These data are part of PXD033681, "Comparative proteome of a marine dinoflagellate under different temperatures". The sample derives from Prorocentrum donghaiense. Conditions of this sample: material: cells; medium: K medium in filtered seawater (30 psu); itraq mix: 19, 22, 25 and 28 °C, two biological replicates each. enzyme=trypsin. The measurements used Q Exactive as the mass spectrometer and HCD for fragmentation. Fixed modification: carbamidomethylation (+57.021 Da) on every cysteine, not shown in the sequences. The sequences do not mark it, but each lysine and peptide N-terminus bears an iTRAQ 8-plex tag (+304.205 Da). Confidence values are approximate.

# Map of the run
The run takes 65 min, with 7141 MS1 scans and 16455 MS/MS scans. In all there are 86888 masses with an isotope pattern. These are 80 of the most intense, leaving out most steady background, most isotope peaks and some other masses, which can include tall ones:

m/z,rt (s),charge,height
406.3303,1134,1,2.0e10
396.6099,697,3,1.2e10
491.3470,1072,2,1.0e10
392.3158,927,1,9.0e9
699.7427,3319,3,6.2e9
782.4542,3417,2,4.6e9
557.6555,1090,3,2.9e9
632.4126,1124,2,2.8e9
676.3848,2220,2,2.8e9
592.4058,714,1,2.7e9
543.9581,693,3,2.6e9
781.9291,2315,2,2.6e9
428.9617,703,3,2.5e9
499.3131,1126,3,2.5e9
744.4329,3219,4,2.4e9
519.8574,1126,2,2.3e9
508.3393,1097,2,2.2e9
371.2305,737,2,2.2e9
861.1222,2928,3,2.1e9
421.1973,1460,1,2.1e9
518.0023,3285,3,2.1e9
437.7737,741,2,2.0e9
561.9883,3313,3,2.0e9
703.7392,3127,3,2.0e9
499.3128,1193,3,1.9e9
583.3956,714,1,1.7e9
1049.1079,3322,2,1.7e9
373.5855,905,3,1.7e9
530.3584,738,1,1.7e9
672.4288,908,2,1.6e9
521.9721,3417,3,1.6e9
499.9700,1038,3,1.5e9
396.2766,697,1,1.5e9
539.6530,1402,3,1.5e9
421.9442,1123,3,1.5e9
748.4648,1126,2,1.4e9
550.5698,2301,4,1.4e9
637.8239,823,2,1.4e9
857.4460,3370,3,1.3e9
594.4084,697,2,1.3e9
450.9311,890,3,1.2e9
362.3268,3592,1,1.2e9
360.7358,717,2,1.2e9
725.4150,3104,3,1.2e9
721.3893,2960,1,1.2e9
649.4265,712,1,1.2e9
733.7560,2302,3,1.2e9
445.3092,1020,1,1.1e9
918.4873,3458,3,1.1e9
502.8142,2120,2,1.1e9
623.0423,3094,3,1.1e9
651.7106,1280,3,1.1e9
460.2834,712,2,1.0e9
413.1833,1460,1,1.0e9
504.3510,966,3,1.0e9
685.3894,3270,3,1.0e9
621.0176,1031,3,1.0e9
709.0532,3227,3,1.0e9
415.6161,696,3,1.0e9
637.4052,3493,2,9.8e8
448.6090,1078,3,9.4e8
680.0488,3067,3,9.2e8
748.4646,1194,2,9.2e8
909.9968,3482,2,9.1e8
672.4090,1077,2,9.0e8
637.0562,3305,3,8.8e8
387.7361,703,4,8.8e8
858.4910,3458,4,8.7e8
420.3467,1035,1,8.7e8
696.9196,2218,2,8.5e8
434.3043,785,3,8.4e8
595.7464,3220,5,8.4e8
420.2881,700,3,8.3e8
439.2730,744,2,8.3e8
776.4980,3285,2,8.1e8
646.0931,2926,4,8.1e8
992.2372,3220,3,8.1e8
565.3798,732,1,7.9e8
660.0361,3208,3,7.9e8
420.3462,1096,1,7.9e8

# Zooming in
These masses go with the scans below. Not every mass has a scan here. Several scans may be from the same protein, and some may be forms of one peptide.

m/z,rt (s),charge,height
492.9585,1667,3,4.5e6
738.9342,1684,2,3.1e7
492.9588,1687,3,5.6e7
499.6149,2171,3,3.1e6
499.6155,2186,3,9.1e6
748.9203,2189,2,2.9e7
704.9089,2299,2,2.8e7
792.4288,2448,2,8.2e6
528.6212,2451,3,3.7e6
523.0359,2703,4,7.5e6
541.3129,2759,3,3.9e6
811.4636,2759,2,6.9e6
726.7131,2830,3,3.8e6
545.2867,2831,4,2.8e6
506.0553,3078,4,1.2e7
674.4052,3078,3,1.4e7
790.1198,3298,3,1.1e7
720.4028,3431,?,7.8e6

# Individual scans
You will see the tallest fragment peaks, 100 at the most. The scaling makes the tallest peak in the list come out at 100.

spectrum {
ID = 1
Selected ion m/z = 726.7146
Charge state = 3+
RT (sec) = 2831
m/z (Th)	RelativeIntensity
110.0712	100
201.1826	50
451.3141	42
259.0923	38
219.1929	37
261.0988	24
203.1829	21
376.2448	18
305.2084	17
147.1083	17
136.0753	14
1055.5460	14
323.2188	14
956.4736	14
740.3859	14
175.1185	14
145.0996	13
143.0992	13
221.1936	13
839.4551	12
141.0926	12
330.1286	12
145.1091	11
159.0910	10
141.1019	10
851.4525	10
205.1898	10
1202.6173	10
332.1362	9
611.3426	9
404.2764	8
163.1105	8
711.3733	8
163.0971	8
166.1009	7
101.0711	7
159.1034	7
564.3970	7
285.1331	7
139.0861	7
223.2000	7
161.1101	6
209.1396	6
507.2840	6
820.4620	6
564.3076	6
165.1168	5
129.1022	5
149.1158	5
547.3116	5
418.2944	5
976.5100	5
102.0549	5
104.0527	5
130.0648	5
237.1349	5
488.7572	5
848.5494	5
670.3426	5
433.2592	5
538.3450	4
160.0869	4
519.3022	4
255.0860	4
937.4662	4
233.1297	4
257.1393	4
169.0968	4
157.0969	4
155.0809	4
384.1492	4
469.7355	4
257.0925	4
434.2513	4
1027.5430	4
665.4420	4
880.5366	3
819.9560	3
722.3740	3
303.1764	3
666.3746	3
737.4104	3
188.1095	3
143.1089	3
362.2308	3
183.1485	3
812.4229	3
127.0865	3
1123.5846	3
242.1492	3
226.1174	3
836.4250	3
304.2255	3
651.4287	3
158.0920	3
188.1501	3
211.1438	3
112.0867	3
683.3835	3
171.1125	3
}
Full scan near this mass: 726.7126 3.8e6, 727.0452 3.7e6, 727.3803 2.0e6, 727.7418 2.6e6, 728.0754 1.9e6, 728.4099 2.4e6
Leading candidate: AMGFTSGVFHVECK
Match probability: 0.99
Competing matches: none
Peak identities: Imm-E = 102.0549 | Imm-M = 104.0527 | Imm-H = 110.0712 | tag ion = 305.2084 | b1 = 376.2448 | y1 = 451.3141 | y5++ = 488.7572 | b2 = 507.2840 | b3 = 564.3076 | y2 = 611.3426 | b10++ = 670.3426 | a4 = 683.3835 | b4 = 711.3733 | y3-H2O = 722.3740 | y3 = 740.3859 | b5 = 812.4229 | y12++ = 836.4250 | y4 = 839.4551 | b7 = 956.4736 | y5 = 976.5100 | a8 = 1027.5430 | b8 = 1055.5460 | y6 = 1123.5846 | b9 = 1202.6173

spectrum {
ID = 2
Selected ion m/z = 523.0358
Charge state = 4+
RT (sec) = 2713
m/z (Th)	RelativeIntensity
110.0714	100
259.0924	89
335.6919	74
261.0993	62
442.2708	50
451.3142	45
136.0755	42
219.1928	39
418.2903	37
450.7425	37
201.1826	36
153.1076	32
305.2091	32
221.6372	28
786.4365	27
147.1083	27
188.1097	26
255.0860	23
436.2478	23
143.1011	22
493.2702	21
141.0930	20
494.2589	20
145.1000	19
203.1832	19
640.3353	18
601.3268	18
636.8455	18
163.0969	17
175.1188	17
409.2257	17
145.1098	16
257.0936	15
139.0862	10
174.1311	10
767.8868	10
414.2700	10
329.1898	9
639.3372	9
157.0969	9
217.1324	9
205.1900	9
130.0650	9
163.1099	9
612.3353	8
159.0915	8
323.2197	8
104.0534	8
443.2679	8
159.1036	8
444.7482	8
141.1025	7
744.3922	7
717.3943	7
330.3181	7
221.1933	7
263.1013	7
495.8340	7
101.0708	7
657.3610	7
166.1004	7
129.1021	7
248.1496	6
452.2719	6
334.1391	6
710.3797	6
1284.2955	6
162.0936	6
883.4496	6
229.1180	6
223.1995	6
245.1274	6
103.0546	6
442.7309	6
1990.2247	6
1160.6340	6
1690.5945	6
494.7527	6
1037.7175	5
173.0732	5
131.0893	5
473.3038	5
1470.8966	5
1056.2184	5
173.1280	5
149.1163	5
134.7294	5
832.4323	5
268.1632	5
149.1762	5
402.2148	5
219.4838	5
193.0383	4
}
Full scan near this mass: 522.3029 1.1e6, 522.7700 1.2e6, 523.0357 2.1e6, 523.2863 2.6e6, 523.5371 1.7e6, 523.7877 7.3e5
Leading candidate: HIDFALTSPFGGGRPGR
Match probability: 0.99
Competing matches: none
Peak identities: Imm-H = 110.0714 | y1 = 175.1188 | b1++ = 221.6372 | y3 = 329.1898 | DFA internal = 334.1391 | b3++ = 335.6919 | y8++ = 402.2148 | b4++ = 409.2257 | a1 = 414.2700 | b1 = 442.2708 | b5++ = 444.7482 | y9++ = 450.7425 | y10++ = 494.2589 | y12++ = 601.3268 | y13++ = 636.8455 | y7-NH3 = 639.3372 | y14++ = 710.3797 | b10++ = 717.3943 | y15++ = 767.8868 | y9-NH3 = 883.4496

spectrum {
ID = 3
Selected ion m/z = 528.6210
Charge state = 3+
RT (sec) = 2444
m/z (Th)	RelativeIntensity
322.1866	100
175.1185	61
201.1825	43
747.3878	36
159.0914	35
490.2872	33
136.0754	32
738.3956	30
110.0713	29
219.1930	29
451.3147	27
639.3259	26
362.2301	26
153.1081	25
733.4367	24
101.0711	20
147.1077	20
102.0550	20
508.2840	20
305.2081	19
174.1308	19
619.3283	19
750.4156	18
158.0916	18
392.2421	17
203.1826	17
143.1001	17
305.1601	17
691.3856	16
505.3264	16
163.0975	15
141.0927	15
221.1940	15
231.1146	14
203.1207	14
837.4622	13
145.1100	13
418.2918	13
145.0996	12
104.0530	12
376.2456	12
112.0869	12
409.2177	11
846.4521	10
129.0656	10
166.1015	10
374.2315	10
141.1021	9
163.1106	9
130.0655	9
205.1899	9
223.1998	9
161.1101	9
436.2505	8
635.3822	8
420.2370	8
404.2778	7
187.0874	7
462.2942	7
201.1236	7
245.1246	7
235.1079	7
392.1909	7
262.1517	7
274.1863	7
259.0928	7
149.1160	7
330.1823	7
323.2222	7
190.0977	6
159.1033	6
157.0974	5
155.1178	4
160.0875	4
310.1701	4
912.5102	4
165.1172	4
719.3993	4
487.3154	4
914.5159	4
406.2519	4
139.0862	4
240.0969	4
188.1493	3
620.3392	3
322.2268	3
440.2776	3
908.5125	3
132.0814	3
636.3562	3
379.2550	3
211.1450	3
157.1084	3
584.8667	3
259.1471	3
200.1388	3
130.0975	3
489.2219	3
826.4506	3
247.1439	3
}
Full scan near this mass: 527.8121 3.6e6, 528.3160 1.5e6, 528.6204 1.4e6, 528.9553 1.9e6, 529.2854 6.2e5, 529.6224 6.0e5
Leading candidate: GQEQVVMVFSR
Match probability: 0.99
Competing matches: none
Peak identities: Imm-Q = 101.0711 | Imm-E = 102.0550 | Imm-M = 104.0530 | Imm-R-NH3 = 112.0869 | y1-H2O = 157.1084 | y1-NH3 = 158.0916 | y1 = 175.1185 | y2-NH3 = 245.1246 | y2 = 262.1517 | tag ion = 305.2081 | VVM internal = 330.1823 | b1 = 362.2301 | y3-NH3 = 392.1909 | y3 = 409.2177 | a2 = 462.2942 | b2 = 490.2872 | y4 = 508.2840 | b3 = 619.3283 | y5 = 639.3259 | a4 = 719.3993 | y6 = 738.3956 | b4 = 747.3878 | y7 = 837.4622 | b5 = 846.4521

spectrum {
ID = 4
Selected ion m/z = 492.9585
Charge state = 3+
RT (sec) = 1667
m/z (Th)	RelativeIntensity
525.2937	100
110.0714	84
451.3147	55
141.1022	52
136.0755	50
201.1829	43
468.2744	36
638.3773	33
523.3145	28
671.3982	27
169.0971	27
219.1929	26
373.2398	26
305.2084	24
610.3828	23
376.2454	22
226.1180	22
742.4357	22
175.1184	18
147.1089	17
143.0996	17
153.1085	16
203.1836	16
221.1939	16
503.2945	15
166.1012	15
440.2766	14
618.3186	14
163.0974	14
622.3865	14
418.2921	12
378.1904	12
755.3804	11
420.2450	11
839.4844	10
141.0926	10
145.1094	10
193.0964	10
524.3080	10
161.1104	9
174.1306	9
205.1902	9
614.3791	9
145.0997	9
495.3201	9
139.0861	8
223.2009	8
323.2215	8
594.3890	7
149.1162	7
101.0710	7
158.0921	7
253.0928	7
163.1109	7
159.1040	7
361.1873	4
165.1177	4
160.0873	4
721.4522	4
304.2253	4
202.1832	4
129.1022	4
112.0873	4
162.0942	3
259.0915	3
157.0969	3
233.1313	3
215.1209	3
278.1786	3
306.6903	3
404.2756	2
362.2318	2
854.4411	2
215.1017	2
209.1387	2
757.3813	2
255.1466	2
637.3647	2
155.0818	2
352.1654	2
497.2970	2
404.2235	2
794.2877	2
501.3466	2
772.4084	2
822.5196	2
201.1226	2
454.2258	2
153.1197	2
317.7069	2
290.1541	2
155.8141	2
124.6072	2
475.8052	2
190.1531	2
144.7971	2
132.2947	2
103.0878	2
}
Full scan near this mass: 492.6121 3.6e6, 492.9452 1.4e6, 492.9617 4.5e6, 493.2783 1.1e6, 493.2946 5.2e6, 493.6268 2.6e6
Leading candidate: YGIPAGYK
Match probability: 0.95
Competing matches: none
Peak identities: Imm-Y = 136.0755 | PAG internal = 226.1180 | tag ion = 305.2084 | y5++ = 420.2450 | a1 = 440.2766 | y1 = 451.3147 | b1 = 468.2744 | a2 = 497.2970 | b2 = 525.2937 | a3 = 610.3828 | y2 = 614.3791 | b3 = 638.3773 | y3 = 671.3982 | y4 = 742.4357 | y5 = 839.4844

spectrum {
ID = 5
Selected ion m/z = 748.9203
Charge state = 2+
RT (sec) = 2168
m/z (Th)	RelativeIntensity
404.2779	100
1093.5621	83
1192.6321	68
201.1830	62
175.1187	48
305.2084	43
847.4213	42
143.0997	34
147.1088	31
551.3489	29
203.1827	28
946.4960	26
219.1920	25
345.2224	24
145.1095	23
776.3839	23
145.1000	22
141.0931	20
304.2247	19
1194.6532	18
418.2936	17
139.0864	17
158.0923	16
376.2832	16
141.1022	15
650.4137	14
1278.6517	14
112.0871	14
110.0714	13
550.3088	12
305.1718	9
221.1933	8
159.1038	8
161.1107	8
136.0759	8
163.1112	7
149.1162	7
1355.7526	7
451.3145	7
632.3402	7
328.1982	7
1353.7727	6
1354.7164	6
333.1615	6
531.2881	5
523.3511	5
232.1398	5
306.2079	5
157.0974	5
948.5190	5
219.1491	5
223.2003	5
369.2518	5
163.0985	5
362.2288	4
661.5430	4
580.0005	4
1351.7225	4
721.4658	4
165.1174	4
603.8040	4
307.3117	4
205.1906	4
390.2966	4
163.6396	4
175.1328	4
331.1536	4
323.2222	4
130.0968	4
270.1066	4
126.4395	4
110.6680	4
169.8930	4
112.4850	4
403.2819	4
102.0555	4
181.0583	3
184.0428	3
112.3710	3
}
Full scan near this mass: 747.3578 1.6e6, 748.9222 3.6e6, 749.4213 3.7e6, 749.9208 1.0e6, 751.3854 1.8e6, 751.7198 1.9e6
Leading candidate: VFVAGSTGELGR
Match probability: 0.99
Competing matches: none
Peak identities: Imm-E = 102.0555 | Imm-R-NH3 = 112.0871 | y1-NH3 = 158.0923 | y1 = 175.1187 | y2 = 232.1398 | y3-NH3 = 328.1982 | y3 = 345.2224 | a1 = 376.2832 | b1 = 404.2779 | a2 = 523.3511 | y5 = 531.2881 | b2 = 551.3489 | y6 = 632.3402 | b3 = 650.4137 | b4 = 721.4658 | y8 = 776.3839 | y9 = 847.4213 | y10 = 946.4960 | y11 = 1093.5621

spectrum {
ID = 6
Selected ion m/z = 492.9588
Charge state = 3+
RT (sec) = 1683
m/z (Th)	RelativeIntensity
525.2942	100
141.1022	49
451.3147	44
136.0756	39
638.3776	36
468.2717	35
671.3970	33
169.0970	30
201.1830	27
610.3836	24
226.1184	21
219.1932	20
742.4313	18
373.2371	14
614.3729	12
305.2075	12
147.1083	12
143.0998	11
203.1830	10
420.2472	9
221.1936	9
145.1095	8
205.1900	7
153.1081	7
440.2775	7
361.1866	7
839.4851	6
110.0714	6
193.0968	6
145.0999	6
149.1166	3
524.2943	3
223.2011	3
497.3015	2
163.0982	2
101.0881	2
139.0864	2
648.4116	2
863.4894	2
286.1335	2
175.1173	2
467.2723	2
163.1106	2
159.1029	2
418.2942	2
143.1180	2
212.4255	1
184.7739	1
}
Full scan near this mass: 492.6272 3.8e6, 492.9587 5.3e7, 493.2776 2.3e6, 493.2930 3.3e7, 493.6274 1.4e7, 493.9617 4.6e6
Same precursor as scan 4 and at about the same time. Shared peaks include that scan's b2, b3, y1, y2, y3, y4, y5 and y5++.
Leading candidate: YGIPAGYK
Match probability: 0.98
Competing matches: none
Peak identities: Imm-Y = 136.0756 | PA-CO internal = 141.1022 | PA internal = 169.0970 | PAG internal = 226.1184 | tag ion = 305.2075 | y5++ = 420.2472 | a1 = 440.2775 | y1 = 451.3147 | b1 = 468.2717 | a2 = 497.3015 | b2 = 525.2942 | a3 = 610.3836 | y2 = 614.3729 | b3 = 638.3776 | y3 = 671.3970 | y4 = 742.4313 | y5 = 839.4851 | b6 = 863.4894

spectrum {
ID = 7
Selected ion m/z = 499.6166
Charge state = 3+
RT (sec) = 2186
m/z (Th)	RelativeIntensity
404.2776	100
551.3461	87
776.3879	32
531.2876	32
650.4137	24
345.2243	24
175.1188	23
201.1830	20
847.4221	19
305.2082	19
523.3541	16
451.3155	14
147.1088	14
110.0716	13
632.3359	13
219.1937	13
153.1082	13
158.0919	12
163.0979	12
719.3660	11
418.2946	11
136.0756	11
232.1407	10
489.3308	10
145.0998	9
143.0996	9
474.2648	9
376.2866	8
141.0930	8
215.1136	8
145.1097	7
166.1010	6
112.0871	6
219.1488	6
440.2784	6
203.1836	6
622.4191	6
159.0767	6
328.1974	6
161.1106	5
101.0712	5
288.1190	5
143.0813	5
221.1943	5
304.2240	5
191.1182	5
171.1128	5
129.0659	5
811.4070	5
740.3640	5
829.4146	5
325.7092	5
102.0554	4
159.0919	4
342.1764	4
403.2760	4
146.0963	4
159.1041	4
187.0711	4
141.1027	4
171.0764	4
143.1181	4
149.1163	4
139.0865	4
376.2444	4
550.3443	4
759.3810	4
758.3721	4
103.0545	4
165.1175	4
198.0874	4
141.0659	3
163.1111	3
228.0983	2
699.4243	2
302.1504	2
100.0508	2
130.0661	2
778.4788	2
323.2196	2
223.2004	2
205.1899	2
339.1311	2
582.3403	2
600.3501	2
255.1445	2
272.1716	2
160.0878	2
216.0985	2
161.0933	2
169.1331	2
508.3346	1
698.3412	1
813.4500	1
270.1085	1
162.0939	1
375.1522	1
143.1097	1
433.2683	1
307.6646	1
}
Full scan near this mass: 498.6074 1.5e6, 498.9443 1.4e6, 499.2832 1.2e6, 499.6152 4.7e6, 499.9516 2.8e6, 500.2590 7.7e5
The same neutral mass as scan 5, in a different charge state and at about the same time. Recurring here: scan 5's b3, y1, y2, y3, y5, y6, y8 and y9.
Leading candidate: VFVAGSTGELGR
Match probability: 0.99
Competing matches: none
Peak identities: AG-CO internal = 101.0712 | Imm-E = 102.0554 | Imm-R-NH3 = 112.0871 | AG internal = 129.0659 | TG-H2O internal = 141.0659 | VA-CO internal = 143.1181 | y1-NH3 = 158.0919 | TG internal = 159.0767 | VA internal = 171.1128 | y1 = 175.1188 | GE internal = 187.0711 | AGS-H2O internal = 198.0874 | y2-NH3 = 215.1136 | AGS internal = 216.0985 | y2 = 232.1407 | TGE-H2O internal = 270.1085 | TGE internal = 288.1190 | y6-H2O++ = 307.6646 | y3-NH3 = 328.1974 | y3 = 345.2243 | STGE internal = 375.1522 | a1 = 376.2866 | b1 = 404.2776 | y4 = 474.2648 | a2 = 523.3541 | y5 = 531.2876 | b2 = 551.3461 | a3 = 622.4191 | y6 = 632.3359 | b3 = 650.4137 | y7 = 719.3660 | y8-H2O = 758.3721 | y8 = 776.3879 | b5 = 778.4788 | y9-H2O = 829.4146 | y9 = 847.4221

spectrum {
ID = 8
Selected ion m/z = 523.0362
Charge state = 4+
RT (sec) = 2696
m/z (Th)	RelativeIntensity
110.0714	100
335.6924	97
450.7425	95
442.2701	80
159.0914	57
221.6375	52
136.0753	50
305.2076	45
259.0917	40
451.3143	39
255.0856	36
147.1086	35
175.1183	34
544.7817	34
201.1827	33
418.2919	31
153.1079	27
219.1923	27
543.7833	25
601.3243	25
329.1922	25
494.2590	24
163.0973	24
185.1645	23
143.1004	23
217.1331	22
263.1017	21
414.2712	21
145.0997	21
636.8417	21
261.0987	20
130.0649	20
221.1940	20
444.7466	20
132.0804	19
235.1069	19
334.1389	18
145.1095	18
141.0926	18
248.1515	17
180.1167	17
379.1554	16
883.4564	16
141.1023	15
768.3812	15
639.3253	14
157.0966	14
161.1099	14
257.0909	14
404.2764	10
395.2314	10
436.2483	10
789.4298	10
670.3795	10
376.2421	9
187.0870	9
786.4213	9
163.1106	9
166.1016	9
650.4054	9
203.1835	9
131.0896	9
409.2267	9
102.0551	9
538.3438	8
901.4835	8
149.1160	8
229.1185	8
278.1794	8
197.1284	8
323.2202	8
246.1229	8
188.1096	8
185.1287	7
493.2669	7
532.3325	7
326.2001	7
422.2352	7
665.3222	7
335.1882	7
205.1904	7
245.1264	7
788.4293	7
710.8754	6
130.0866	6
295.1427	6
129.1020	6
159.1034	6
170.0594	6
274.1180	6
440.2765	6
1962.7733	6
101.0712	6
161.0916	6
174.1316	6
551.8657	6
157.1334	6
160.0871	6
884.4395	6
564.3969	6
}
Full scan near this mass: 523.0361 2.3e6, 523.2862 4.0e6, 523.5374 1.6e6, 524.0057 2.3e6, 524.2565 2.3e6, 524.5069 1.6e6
Same precursor as scan 2 and at about the same time. The peaks in common include that scan's b4++, b5++, y1, y3, y9++, y10++, y12++ and y13++.
Leading candidate: HIDFALTSPFGGGRPGR
Match probability: 0.99
Competing matches: none
Peak identities: Imm-H = 110.0714 | y1 = 175.1183 | b1++ = 221.6375 | b2++ = 278.1794 | y3 = 329.1922 | DFA internal = 334.1389 | b3++ = 335.6924 | b4++ = 409.2267 | a1 = 414.2712 | b1 = 442.2701 | b5++ = 444.7466 | y9++ = 450.7425 | y10++ = 494.2590 | y11++ = 544.7817 | y12++ = 601.3243 | y13++ = 636.8417 | y7-NH3 = 639.3253 | b3 = 670.3795 | y9-NH3 = 883.4564

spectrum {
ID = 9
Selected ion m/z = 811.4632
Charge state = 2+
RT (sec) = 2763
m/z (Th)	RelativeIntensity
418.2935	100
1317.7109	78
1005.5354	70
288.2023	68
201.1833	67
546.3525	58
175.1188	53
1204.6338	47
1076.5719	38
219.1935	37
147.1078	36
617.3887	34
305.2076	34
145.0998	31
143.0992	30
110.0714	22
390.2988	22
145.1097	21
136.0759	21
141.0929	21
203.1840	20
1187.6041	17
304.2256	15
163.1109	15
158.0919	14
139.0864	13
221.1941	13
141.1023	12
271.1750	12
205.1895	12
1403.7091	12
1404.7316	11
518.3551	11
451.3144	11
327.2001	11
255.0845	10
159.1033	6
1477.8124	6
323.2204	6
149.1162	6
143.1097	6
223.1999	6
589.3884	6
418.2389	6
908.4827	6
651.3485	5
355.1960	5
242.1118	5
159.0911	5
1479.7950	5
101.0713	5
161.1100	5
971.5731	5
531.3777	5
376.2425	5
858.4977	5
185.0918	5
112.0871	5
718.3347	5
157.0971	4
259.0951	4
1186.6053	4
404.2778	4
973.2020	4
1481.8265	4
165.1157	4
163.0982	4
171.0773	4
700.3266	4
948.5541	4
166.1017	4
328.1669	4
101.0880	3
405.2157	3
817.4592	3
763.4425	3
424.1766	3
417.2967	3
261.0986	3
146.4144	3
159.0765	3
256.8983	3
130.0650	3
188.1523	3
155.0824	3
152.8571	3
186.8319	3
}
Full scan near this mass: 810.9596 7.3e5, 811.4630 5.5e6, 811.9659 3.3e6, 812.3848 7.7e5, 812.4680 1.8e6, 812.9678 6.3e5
Leading candidate: LQAPSGIYAEIR
Match probability: 0.95
Competing matches: none
Peak identities: Imm-Q = 101.0713 | Imm-R-NH3 = 112.0871 | Imm-Y = 136.0759 | PS-CO internal = 157.0971 | y1-NH3 = 158.0919 | y1 = 175.1188 | PS internal = 185.0918 | PSG internal = 242.1118 | y2-NH3 = 271.1750 | y2 = 288.2023 | PSGI internal = 355.1960 | a1 = 390.2988 | GIYA internal = 405.2157 | b1 = 418.2935 | a2 = 518.3551 | b2 = 546.3525 | b3 = 617.3887 | y5 = 651.3485 | b6 = 858.4977 | y8 = 908.4827 | b7 = 971.5731 | y9 = 1005.5354 | y10 = 1076.5719 | y11-H2O = 1186.6053 | y11-NH3 = 1187.6041 | y11 = 1204.6338 | b10-NH3 = 1317.7109

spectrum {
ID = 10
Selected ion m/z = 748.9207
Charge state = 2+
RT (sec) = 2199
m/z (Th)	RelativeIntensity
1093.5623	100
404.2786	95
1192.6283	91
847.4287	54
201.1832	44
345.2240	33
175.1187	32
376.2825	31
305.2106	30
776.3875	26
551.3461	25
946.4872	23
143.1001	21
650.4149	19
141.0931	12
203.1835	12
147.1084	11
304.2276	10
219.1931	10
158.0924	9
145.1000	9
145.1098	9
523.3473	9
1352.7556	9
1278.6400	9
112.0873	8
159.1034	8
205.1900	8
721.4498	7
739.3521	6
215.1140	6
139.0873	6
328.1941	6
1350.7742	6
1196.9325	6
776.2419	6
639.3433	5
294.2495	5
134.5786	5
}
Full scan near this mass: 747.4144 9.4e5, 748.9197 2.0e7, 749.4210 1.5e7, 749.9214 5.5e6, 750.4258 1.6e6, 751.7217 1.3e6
Same precursor as scan 5. Shared peaks include scan 5's b3, b4, y1, y3, y8, y9, y10 and y11.
Leading candidate: VFVAGSTGELGR
Match probability: 0.99
Competing matches: none
Peak identities: Imm-R-NH3 = 112.0873 | y1-NH3 = 158.0924 | y1 = 175.1187 | y2-NH3 = 215.1140 | tag ion = 305.2106 | y3-NH3 = 328.1941 | y3 = 345.2240 | a1 = 376.2825 | b1 = 404.2786 | a2 = 523.3473 | b2 = 551.3461 | b3 = 650.4149 | b4 = 721.4498 | y8 = 776.3875 | y9 = 847.4287 | y10 = 946.4872 | y11 = 1093.5623

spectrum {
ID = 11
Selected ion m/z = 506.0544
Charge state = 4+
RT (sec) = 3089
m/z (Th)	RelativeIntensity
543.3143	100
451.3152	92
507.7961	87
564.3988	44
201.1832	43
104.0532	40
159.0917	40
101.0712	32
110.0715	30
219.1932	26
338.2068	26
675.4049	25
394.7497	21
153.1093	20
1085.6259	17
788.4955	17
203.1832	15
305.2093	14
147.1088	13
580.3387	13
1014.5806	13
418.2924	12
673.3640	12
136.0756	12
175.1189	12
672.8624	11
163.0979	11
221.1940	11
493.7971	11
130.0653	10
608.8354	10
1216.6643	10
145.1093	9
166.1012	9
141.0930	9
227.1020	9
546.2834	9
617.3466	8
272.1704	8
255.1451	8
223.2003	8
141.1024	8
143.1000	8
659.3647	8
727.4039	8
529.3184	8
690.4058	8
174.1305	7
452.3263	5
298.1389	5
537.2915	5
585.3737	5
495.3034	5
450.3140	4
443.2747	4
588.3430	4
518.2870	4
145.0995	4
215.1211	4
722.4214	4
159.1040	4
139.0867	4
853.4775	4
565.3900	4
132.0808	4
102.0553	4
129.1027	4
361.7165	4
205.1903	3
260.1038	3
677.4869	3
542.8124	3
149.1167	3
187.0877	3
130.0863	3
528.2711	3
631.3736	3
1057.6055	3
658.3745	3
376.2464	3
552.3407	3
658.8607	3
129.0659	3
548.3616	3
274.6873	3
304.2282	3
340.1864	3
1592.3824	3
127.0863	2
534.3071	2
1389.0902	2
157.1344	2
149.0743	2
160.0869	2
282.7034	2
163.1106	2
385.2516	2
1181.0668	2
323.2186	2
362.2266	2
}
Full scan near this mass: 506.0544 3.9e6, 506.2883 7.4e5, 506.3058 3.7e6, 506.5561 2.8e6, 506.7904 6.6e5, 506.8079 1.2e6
Leading candidate: RVDLPEAMQILK
Match probability: 0.99
Competing matches: none
Peak identities: Imm-Q = 101.0712 | Imm-E = 102.0553 | Imm-M = 104.0532 | PE internal = 227.1020 | MQ internal = 260.1038 | y2++ = 282.7034 | PEA internal = 298.1389 | tag ion = 305.2093 | b3++ = 338.2068 | LPE internal = 340.1864 | b4++ = 394.7497 | b5++ = 443.2747 | y1 = 451.3152 | b6++ = 507.7961 | b7-H2O++ = 534.3071 | b7++ = 543.3143 | y2 = 564.3988 | b8++ = 608.8354 | b3-NH3 = 658.3745 | b9++ = 672.8624 | b9++ isotope = 673.3640 | b3 = 675.4049 | y3 = 677.4869 | b4 = 788.4955 | b6 = 1014.5806 | b7 = 1085.6259 | b8 = 1216.6643

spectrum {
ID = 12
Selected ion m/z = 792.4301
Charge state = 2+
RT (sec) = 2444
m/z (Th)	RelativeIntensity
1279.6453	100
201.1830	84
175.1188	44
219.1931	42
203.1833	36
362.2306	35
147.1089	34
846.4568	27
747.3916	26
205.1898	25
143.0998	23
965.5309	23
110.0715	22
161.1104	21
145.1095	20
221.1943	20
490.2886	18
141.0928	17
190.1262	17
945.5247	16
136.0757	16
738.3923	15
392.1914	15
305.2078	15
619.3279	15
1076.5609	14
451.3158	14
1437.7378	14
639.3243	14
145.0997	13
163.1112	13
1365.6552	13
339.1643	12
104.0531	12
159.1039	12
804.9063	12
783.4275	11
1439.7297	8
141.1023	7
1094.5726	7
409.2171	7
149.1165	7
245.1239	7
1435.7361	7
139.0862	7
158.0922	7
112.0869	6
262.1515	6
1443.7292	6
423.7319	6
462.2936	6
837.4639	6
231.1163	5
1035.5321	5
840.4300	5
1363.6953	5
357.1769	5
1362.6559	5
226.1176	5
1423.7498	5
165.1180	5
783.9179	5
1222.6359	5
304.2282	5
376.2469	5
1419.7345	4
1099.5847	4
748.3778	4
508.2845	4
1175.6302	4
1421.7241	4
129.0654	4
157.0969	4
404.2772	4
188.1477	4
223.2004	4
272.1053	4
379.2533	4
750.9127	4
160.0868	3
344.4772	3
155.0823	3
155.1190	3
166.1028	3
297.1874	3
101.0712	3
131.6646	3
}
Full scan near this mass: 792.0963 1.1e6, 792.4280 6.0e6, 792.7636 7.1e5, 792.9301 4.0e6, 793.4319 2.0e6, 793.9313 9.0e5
Same neutral mass as scan 3, at another charge and at about the same time. The peaks in common include scan 3's b5, y1, y2, y3, y4, y5, y6 and y7.
Leading candidate: GQEQVVMVFSR
Match probability: 0.99
Competing matches: none
Peak identities: Imm-Q = 101.0712 | Imm-M = 104.0531 | Imm-R-NH3 = 112.0869 | y1-NH3 = 158.0922 | y1 = 175.1188 | y2-NH3 = 245.1239 | y2 = 262.1515 | EQV-H2O internal = 339.1643 | EQV internal = 357.1769 | b1 = 362.2306 | y3-NH3 = 392.1914 | y3 = 409.2171 | a2 = 462.2936 | b2 = 490.2886 | y4 = 508.2845 | b3 = 619.3279 | y5 = 639.3243 | y6 = 738.3923 | b4 = 747.3916 | parent-H2O++ = 783.4275 | parent-NH3++ = 783.9179 | y7 = 837.4639 | b5 = 846.4568 | b6 = 945.5247 | y8 = 965.5309 | b7 = 1076.5609 | y9 = 1094.5726 | b8 = 1175.6302 | y10 = 1222.6359

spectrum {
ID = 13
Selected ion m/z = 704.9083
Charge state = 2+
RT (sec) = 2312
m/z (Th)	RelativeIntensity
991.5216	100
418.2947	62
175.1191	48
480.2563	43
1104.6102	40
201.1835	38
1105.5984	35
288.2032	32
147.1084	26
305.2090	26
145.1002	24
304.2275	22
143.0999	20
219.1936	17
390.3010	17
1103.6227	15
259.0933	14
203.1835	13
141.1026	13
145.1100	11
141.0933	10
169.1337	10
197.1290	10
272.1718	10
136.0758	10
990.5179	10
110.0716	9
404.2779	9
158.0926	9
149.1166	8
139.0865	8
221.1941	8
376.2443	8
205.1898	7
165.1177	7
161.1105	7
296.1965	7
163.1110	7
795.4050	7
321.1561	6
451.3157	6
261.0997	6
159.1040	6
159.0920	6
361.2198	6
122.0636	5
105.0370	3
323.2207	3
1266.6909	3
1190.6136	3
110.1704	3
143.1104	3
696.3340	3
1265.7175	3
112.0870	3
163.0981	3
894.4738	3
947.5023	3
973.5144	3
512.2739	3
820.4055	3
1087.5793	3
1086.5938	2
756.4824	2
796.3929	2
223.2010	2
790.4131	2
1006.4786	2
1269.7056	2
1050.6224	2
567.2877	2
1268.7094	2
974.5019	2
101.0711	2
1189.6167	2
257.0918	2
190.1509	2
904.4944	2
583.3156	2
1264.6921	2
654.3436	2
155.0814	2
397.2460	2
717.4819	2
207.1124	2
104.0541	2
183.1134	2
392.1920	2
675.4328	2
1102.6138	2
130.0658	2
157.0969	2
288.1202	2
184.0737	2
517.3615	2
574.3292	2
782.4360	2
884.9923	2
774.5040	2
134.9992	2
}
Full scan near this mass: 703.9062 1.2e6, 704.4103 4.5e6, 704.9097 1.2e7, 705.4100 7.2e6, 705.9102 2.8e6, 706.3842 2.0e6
Leading candidate: not identified

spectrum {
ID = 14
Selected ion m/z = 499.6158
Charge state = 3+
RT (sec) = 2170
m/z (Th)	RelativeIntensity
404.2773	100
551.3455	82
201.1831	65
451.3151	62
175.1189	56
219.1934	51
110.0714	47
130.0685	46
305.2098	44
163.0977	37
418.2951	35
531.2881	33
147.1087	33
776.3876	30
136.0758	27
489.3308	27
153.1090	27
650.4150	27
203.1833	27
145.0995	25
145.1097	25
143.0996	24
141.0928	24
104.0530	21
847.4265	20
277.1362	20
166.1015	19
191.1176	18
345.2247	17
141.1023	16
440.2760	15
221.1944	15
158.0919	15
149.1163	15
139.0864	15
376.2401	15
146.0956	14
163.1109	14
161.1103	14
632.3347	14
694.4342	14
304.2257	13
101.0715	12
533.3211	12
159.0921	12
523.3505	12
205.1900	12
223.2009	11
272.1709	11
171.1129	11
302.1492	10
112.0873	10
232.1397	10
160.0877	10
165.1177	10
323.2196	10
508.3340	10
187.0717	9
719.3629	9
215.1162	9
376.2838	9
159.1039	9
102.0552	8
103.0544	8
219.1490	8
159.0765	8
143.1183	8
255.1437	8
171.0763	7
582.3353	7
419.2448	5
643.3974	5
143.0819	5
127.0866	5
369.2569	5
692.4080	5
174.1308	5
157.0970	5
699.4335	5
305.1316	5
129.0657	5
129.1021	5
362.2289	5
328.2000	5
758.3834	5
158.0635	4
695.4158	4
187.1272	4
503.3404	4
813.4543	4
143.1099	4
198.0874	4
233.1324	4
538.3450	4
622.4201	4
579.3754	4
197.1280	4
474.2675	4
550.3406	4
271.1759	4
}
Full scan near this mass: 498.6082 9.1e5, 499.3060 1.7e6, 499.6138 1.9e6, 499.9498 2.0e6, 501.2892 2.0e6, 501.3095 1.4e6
The same neutral mass as scan 5, in a different charge state and at about the same time. The peaks in common include scan 5's b3, y1, y2, y3, y5, y6, y8 and y9.
Leading candidate: VFVAGSTGELGR
Match probability: 0.99
Competing matches: none
Peak identities: Imm-E = 102.0552 | Imm-R-NH3 = 112.0873 | y1-NH3 = 158.0919 | y1 = 175.1189 | y2-NH3 = 215.1162 | y2 = 232.1397 | tag ion = 305.2098 | y3-NH3 = 328.2000 | y3 = 345.2247 | a1 = 376.2838 | b1 = 404.2773 | y4 = 474.2675 | a2 = 523.3505 | y5 = 531.2881 | b2 = 551.3455 | a3 = 622.4201 | y6 = 632.3347 | b3 = 650.4150 | y7 = 719.3629 | y8-H2O = 758.3834 | y8 = 776.3876 | y9 = 847.4265

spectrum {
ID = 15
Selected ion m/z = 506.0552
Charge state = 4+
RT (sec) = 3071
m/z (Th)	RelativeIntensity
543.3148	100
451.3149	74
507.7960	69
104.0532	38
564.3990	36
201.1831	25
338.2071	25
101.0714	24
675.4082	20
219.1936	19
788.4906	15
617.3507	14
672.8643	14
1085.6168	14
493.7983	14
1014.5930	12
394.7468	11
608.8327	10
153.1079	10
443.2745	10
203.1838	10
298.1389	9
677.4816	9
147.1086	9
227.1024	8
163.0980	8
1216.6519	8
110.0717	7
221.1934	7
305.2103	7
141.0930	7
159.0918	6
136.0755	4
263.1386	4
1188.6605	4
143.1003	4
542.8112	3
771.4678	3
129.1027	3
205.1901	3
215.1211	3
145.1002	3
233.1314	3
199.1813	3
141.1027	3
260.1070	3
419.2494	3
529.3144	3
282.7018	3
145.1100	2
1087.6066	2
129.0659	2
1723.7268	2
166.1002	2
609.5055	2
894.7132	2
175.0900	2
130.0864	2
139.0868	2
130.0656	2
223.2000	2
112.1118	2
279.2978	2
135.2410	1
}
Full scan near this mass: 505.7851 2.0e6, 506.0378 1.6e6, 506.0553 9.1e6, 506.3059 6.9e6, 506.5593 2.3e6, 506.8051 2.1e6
Same precursor as scan 11 and at about the same time. Shared peaks include that scan's b7++, b8, b8++, b9++, y1, y2, y2++ and y3.
Leading candidate: RVDLPEAMQILK
Match probability: 0.99
Competing matches: none
Peak identities: Imm-Q = 101.0714 | Imm-M = 104.0532 | PE internal = 227.1024 | MQ internal = 260.1070 | y2++ = 282.7018 | PEA internal = 298.1389 | tag ion = 305.2103 | b3++ = 338.2071 | b4++ = 394.7468 | b5++ = 443.2745 | y1 = 451.3149 | b6++ = 507.7960 | b7++ = 543.3148 | y2 = 564.3990 | b8++ = 608.8327 | y8++ = 617.3507 | b9++ = 672.8643 | b3 = 675.4082 | y3 = 677.4816 | b4-NH3 = 771.4678 | b4 = 788.4906 | b6 = 1014.5930 | b7 = 1085.6168 | a8 = 1188.6605 | b8 = 1216.6519

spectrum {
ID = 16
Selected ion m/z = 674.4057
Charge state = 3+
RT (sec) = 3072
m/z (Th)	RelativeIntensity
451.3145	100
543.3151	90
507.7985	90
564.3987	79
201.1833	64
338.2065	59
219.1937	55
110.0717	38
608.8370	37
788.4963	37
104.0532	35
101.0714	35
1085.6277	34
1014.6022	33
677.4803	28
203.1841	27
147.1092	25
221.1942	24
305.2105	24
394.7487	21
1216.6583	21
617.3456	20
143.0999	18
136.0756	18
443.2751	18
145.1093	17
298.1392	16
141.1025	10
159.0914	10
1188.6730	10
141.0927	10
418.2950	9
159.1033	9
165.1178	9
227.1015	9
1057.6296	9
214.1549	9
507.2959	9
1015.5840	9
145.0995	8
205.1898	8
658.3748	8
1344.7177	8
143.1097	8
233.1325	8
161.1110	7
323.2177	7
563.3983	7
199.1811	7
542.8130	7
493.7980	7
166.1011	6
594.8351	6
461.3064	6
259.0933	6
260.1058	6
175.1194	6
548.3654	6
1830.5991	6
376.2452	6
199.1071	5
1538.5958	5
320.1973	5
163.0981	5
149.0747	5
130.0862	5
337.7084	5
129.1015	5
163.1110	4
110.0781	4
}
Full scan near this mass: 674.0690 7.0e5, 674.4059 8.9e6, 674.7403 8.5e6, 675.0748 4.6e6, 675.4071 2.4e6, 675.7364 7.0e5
The same neutral mass as scan 15, in a different charge state and at about the same time. Recurring here: that scan's b6++, b7, b7++, b8, b8++, y1, y2 and y3.
Leading candidate: RVDLPEAMQILK
Match probability: 0.99
Competing matches: none
Peak identities: Imm-Q = 101.0714 | Imm-M = 104.0532 | PE-CO internal = 199.1071 | PE internal = 227.1015 | MQ internal = 260.1058 | PEA internal = 298.1392 | tag ion = 305.2105 | b3++ = 338.2065 | b4++ = 394.7487 | b5++ = 443.2751 | y1 = 451.3145 | b1 = 461.3064 | b6++ = 507.7985 | b7++ = 543.3151 | y2 = 564.3987 | b8++ = 608.8370 | b3-NH3 = 658.3748 | y3 = 677.4803 | b4 = 788.4963 | b6 = 1014.6022 | a7 = 1057.6296 | b7 = 1085.6277 | a8 = 1188.6730 | b8 = 1216.6583 | b9 = 1344.7177

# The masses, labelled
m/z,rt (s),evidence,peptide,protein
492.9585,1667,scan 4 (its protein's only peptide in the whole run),YGIPAGYK,Large ribosomal subunit protein uL18 C-terminal eukaryotes domain-containing protein (A0ABN9T316) (rests on one peptide)
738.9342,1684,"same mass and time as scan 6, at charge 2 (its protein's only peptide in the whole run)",YGIPAGYK,Large ribosomal subunit protein uL18 C-terminal eukaryotes domain-containing protein (A0ABN9T316) (rests on one peptide)
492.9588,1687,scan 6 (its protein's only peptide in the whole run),YGIPAGYK,Large ribosomal subunit protein uL18 C-terminal eukaryotes domain-containing protein (A0ABN9T316) (rests on one peptide)
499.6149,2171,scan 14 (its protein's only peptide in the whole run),VFVAGSTGELGR,Uncharacterized protein (A0ABN9X0F8) (rests on one peptide)
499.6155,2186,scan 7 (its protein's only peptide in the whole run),VFVAGSTGELGR,Uncharacterized protein (A0ABN9X0F8) (rests on one peptide)
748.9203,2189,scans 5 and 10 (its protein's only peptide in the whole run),VFVAGSTGELGR,Uncharacterized protein (A0ABN9X0F8) (rests on one peptide)
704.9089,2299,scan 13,unknown,-
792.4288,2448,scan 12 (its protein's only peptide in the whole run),GQEQVVMVFSR,Thioredoxin domain-containing protein (A0ABN9UJG9) (rests on one peptide)
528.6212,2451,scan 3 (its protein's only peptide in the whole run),GQEQVVMVFSR,Thioredoxin domain-containing protein (A0ABN9UJG9) (rests on one peptide)
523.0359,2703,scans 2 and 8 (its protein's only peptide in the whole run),HIDFALTSPFGGGRPGR,40S ribosomal protein S9 (A0ABN9RHK9) (rests on one peptide)
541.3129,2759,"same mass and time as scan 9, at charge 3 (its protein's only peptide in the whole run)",LQAPSGIYAEIR,Uncharacterized protein (A0ABN9V901) (rests on one peptide)
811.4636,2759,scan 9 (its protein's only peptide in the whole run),LQAPSGIYAEIR,Uncharacterized protein (A0ABN9V901) (rests on one peptide)
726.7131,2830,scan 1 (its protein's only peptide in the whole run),AMGFTSGVFHVECK,ATP-grasp domain-containing protein (A0ABN9UFA4) (rests on one peptide)
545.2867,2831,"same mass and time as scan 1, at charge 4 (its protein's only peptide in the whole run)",AMGFTSGVFHVECK,ATP-grasp domain-containing protein (A0ABN9UFA4) (rests on one peptide)
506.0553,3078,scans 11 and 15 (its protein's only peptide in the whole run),RVDLPEAMQILK,D-alanine--D-alanine ligase (A0ABN9V2V7) (rests on one peptide)
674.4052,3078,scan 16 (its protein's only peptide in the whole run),RVDLPEAMQILK,D-alanine--D-alanine ligase (A0ABN9V2V7) (rests on one peptide)
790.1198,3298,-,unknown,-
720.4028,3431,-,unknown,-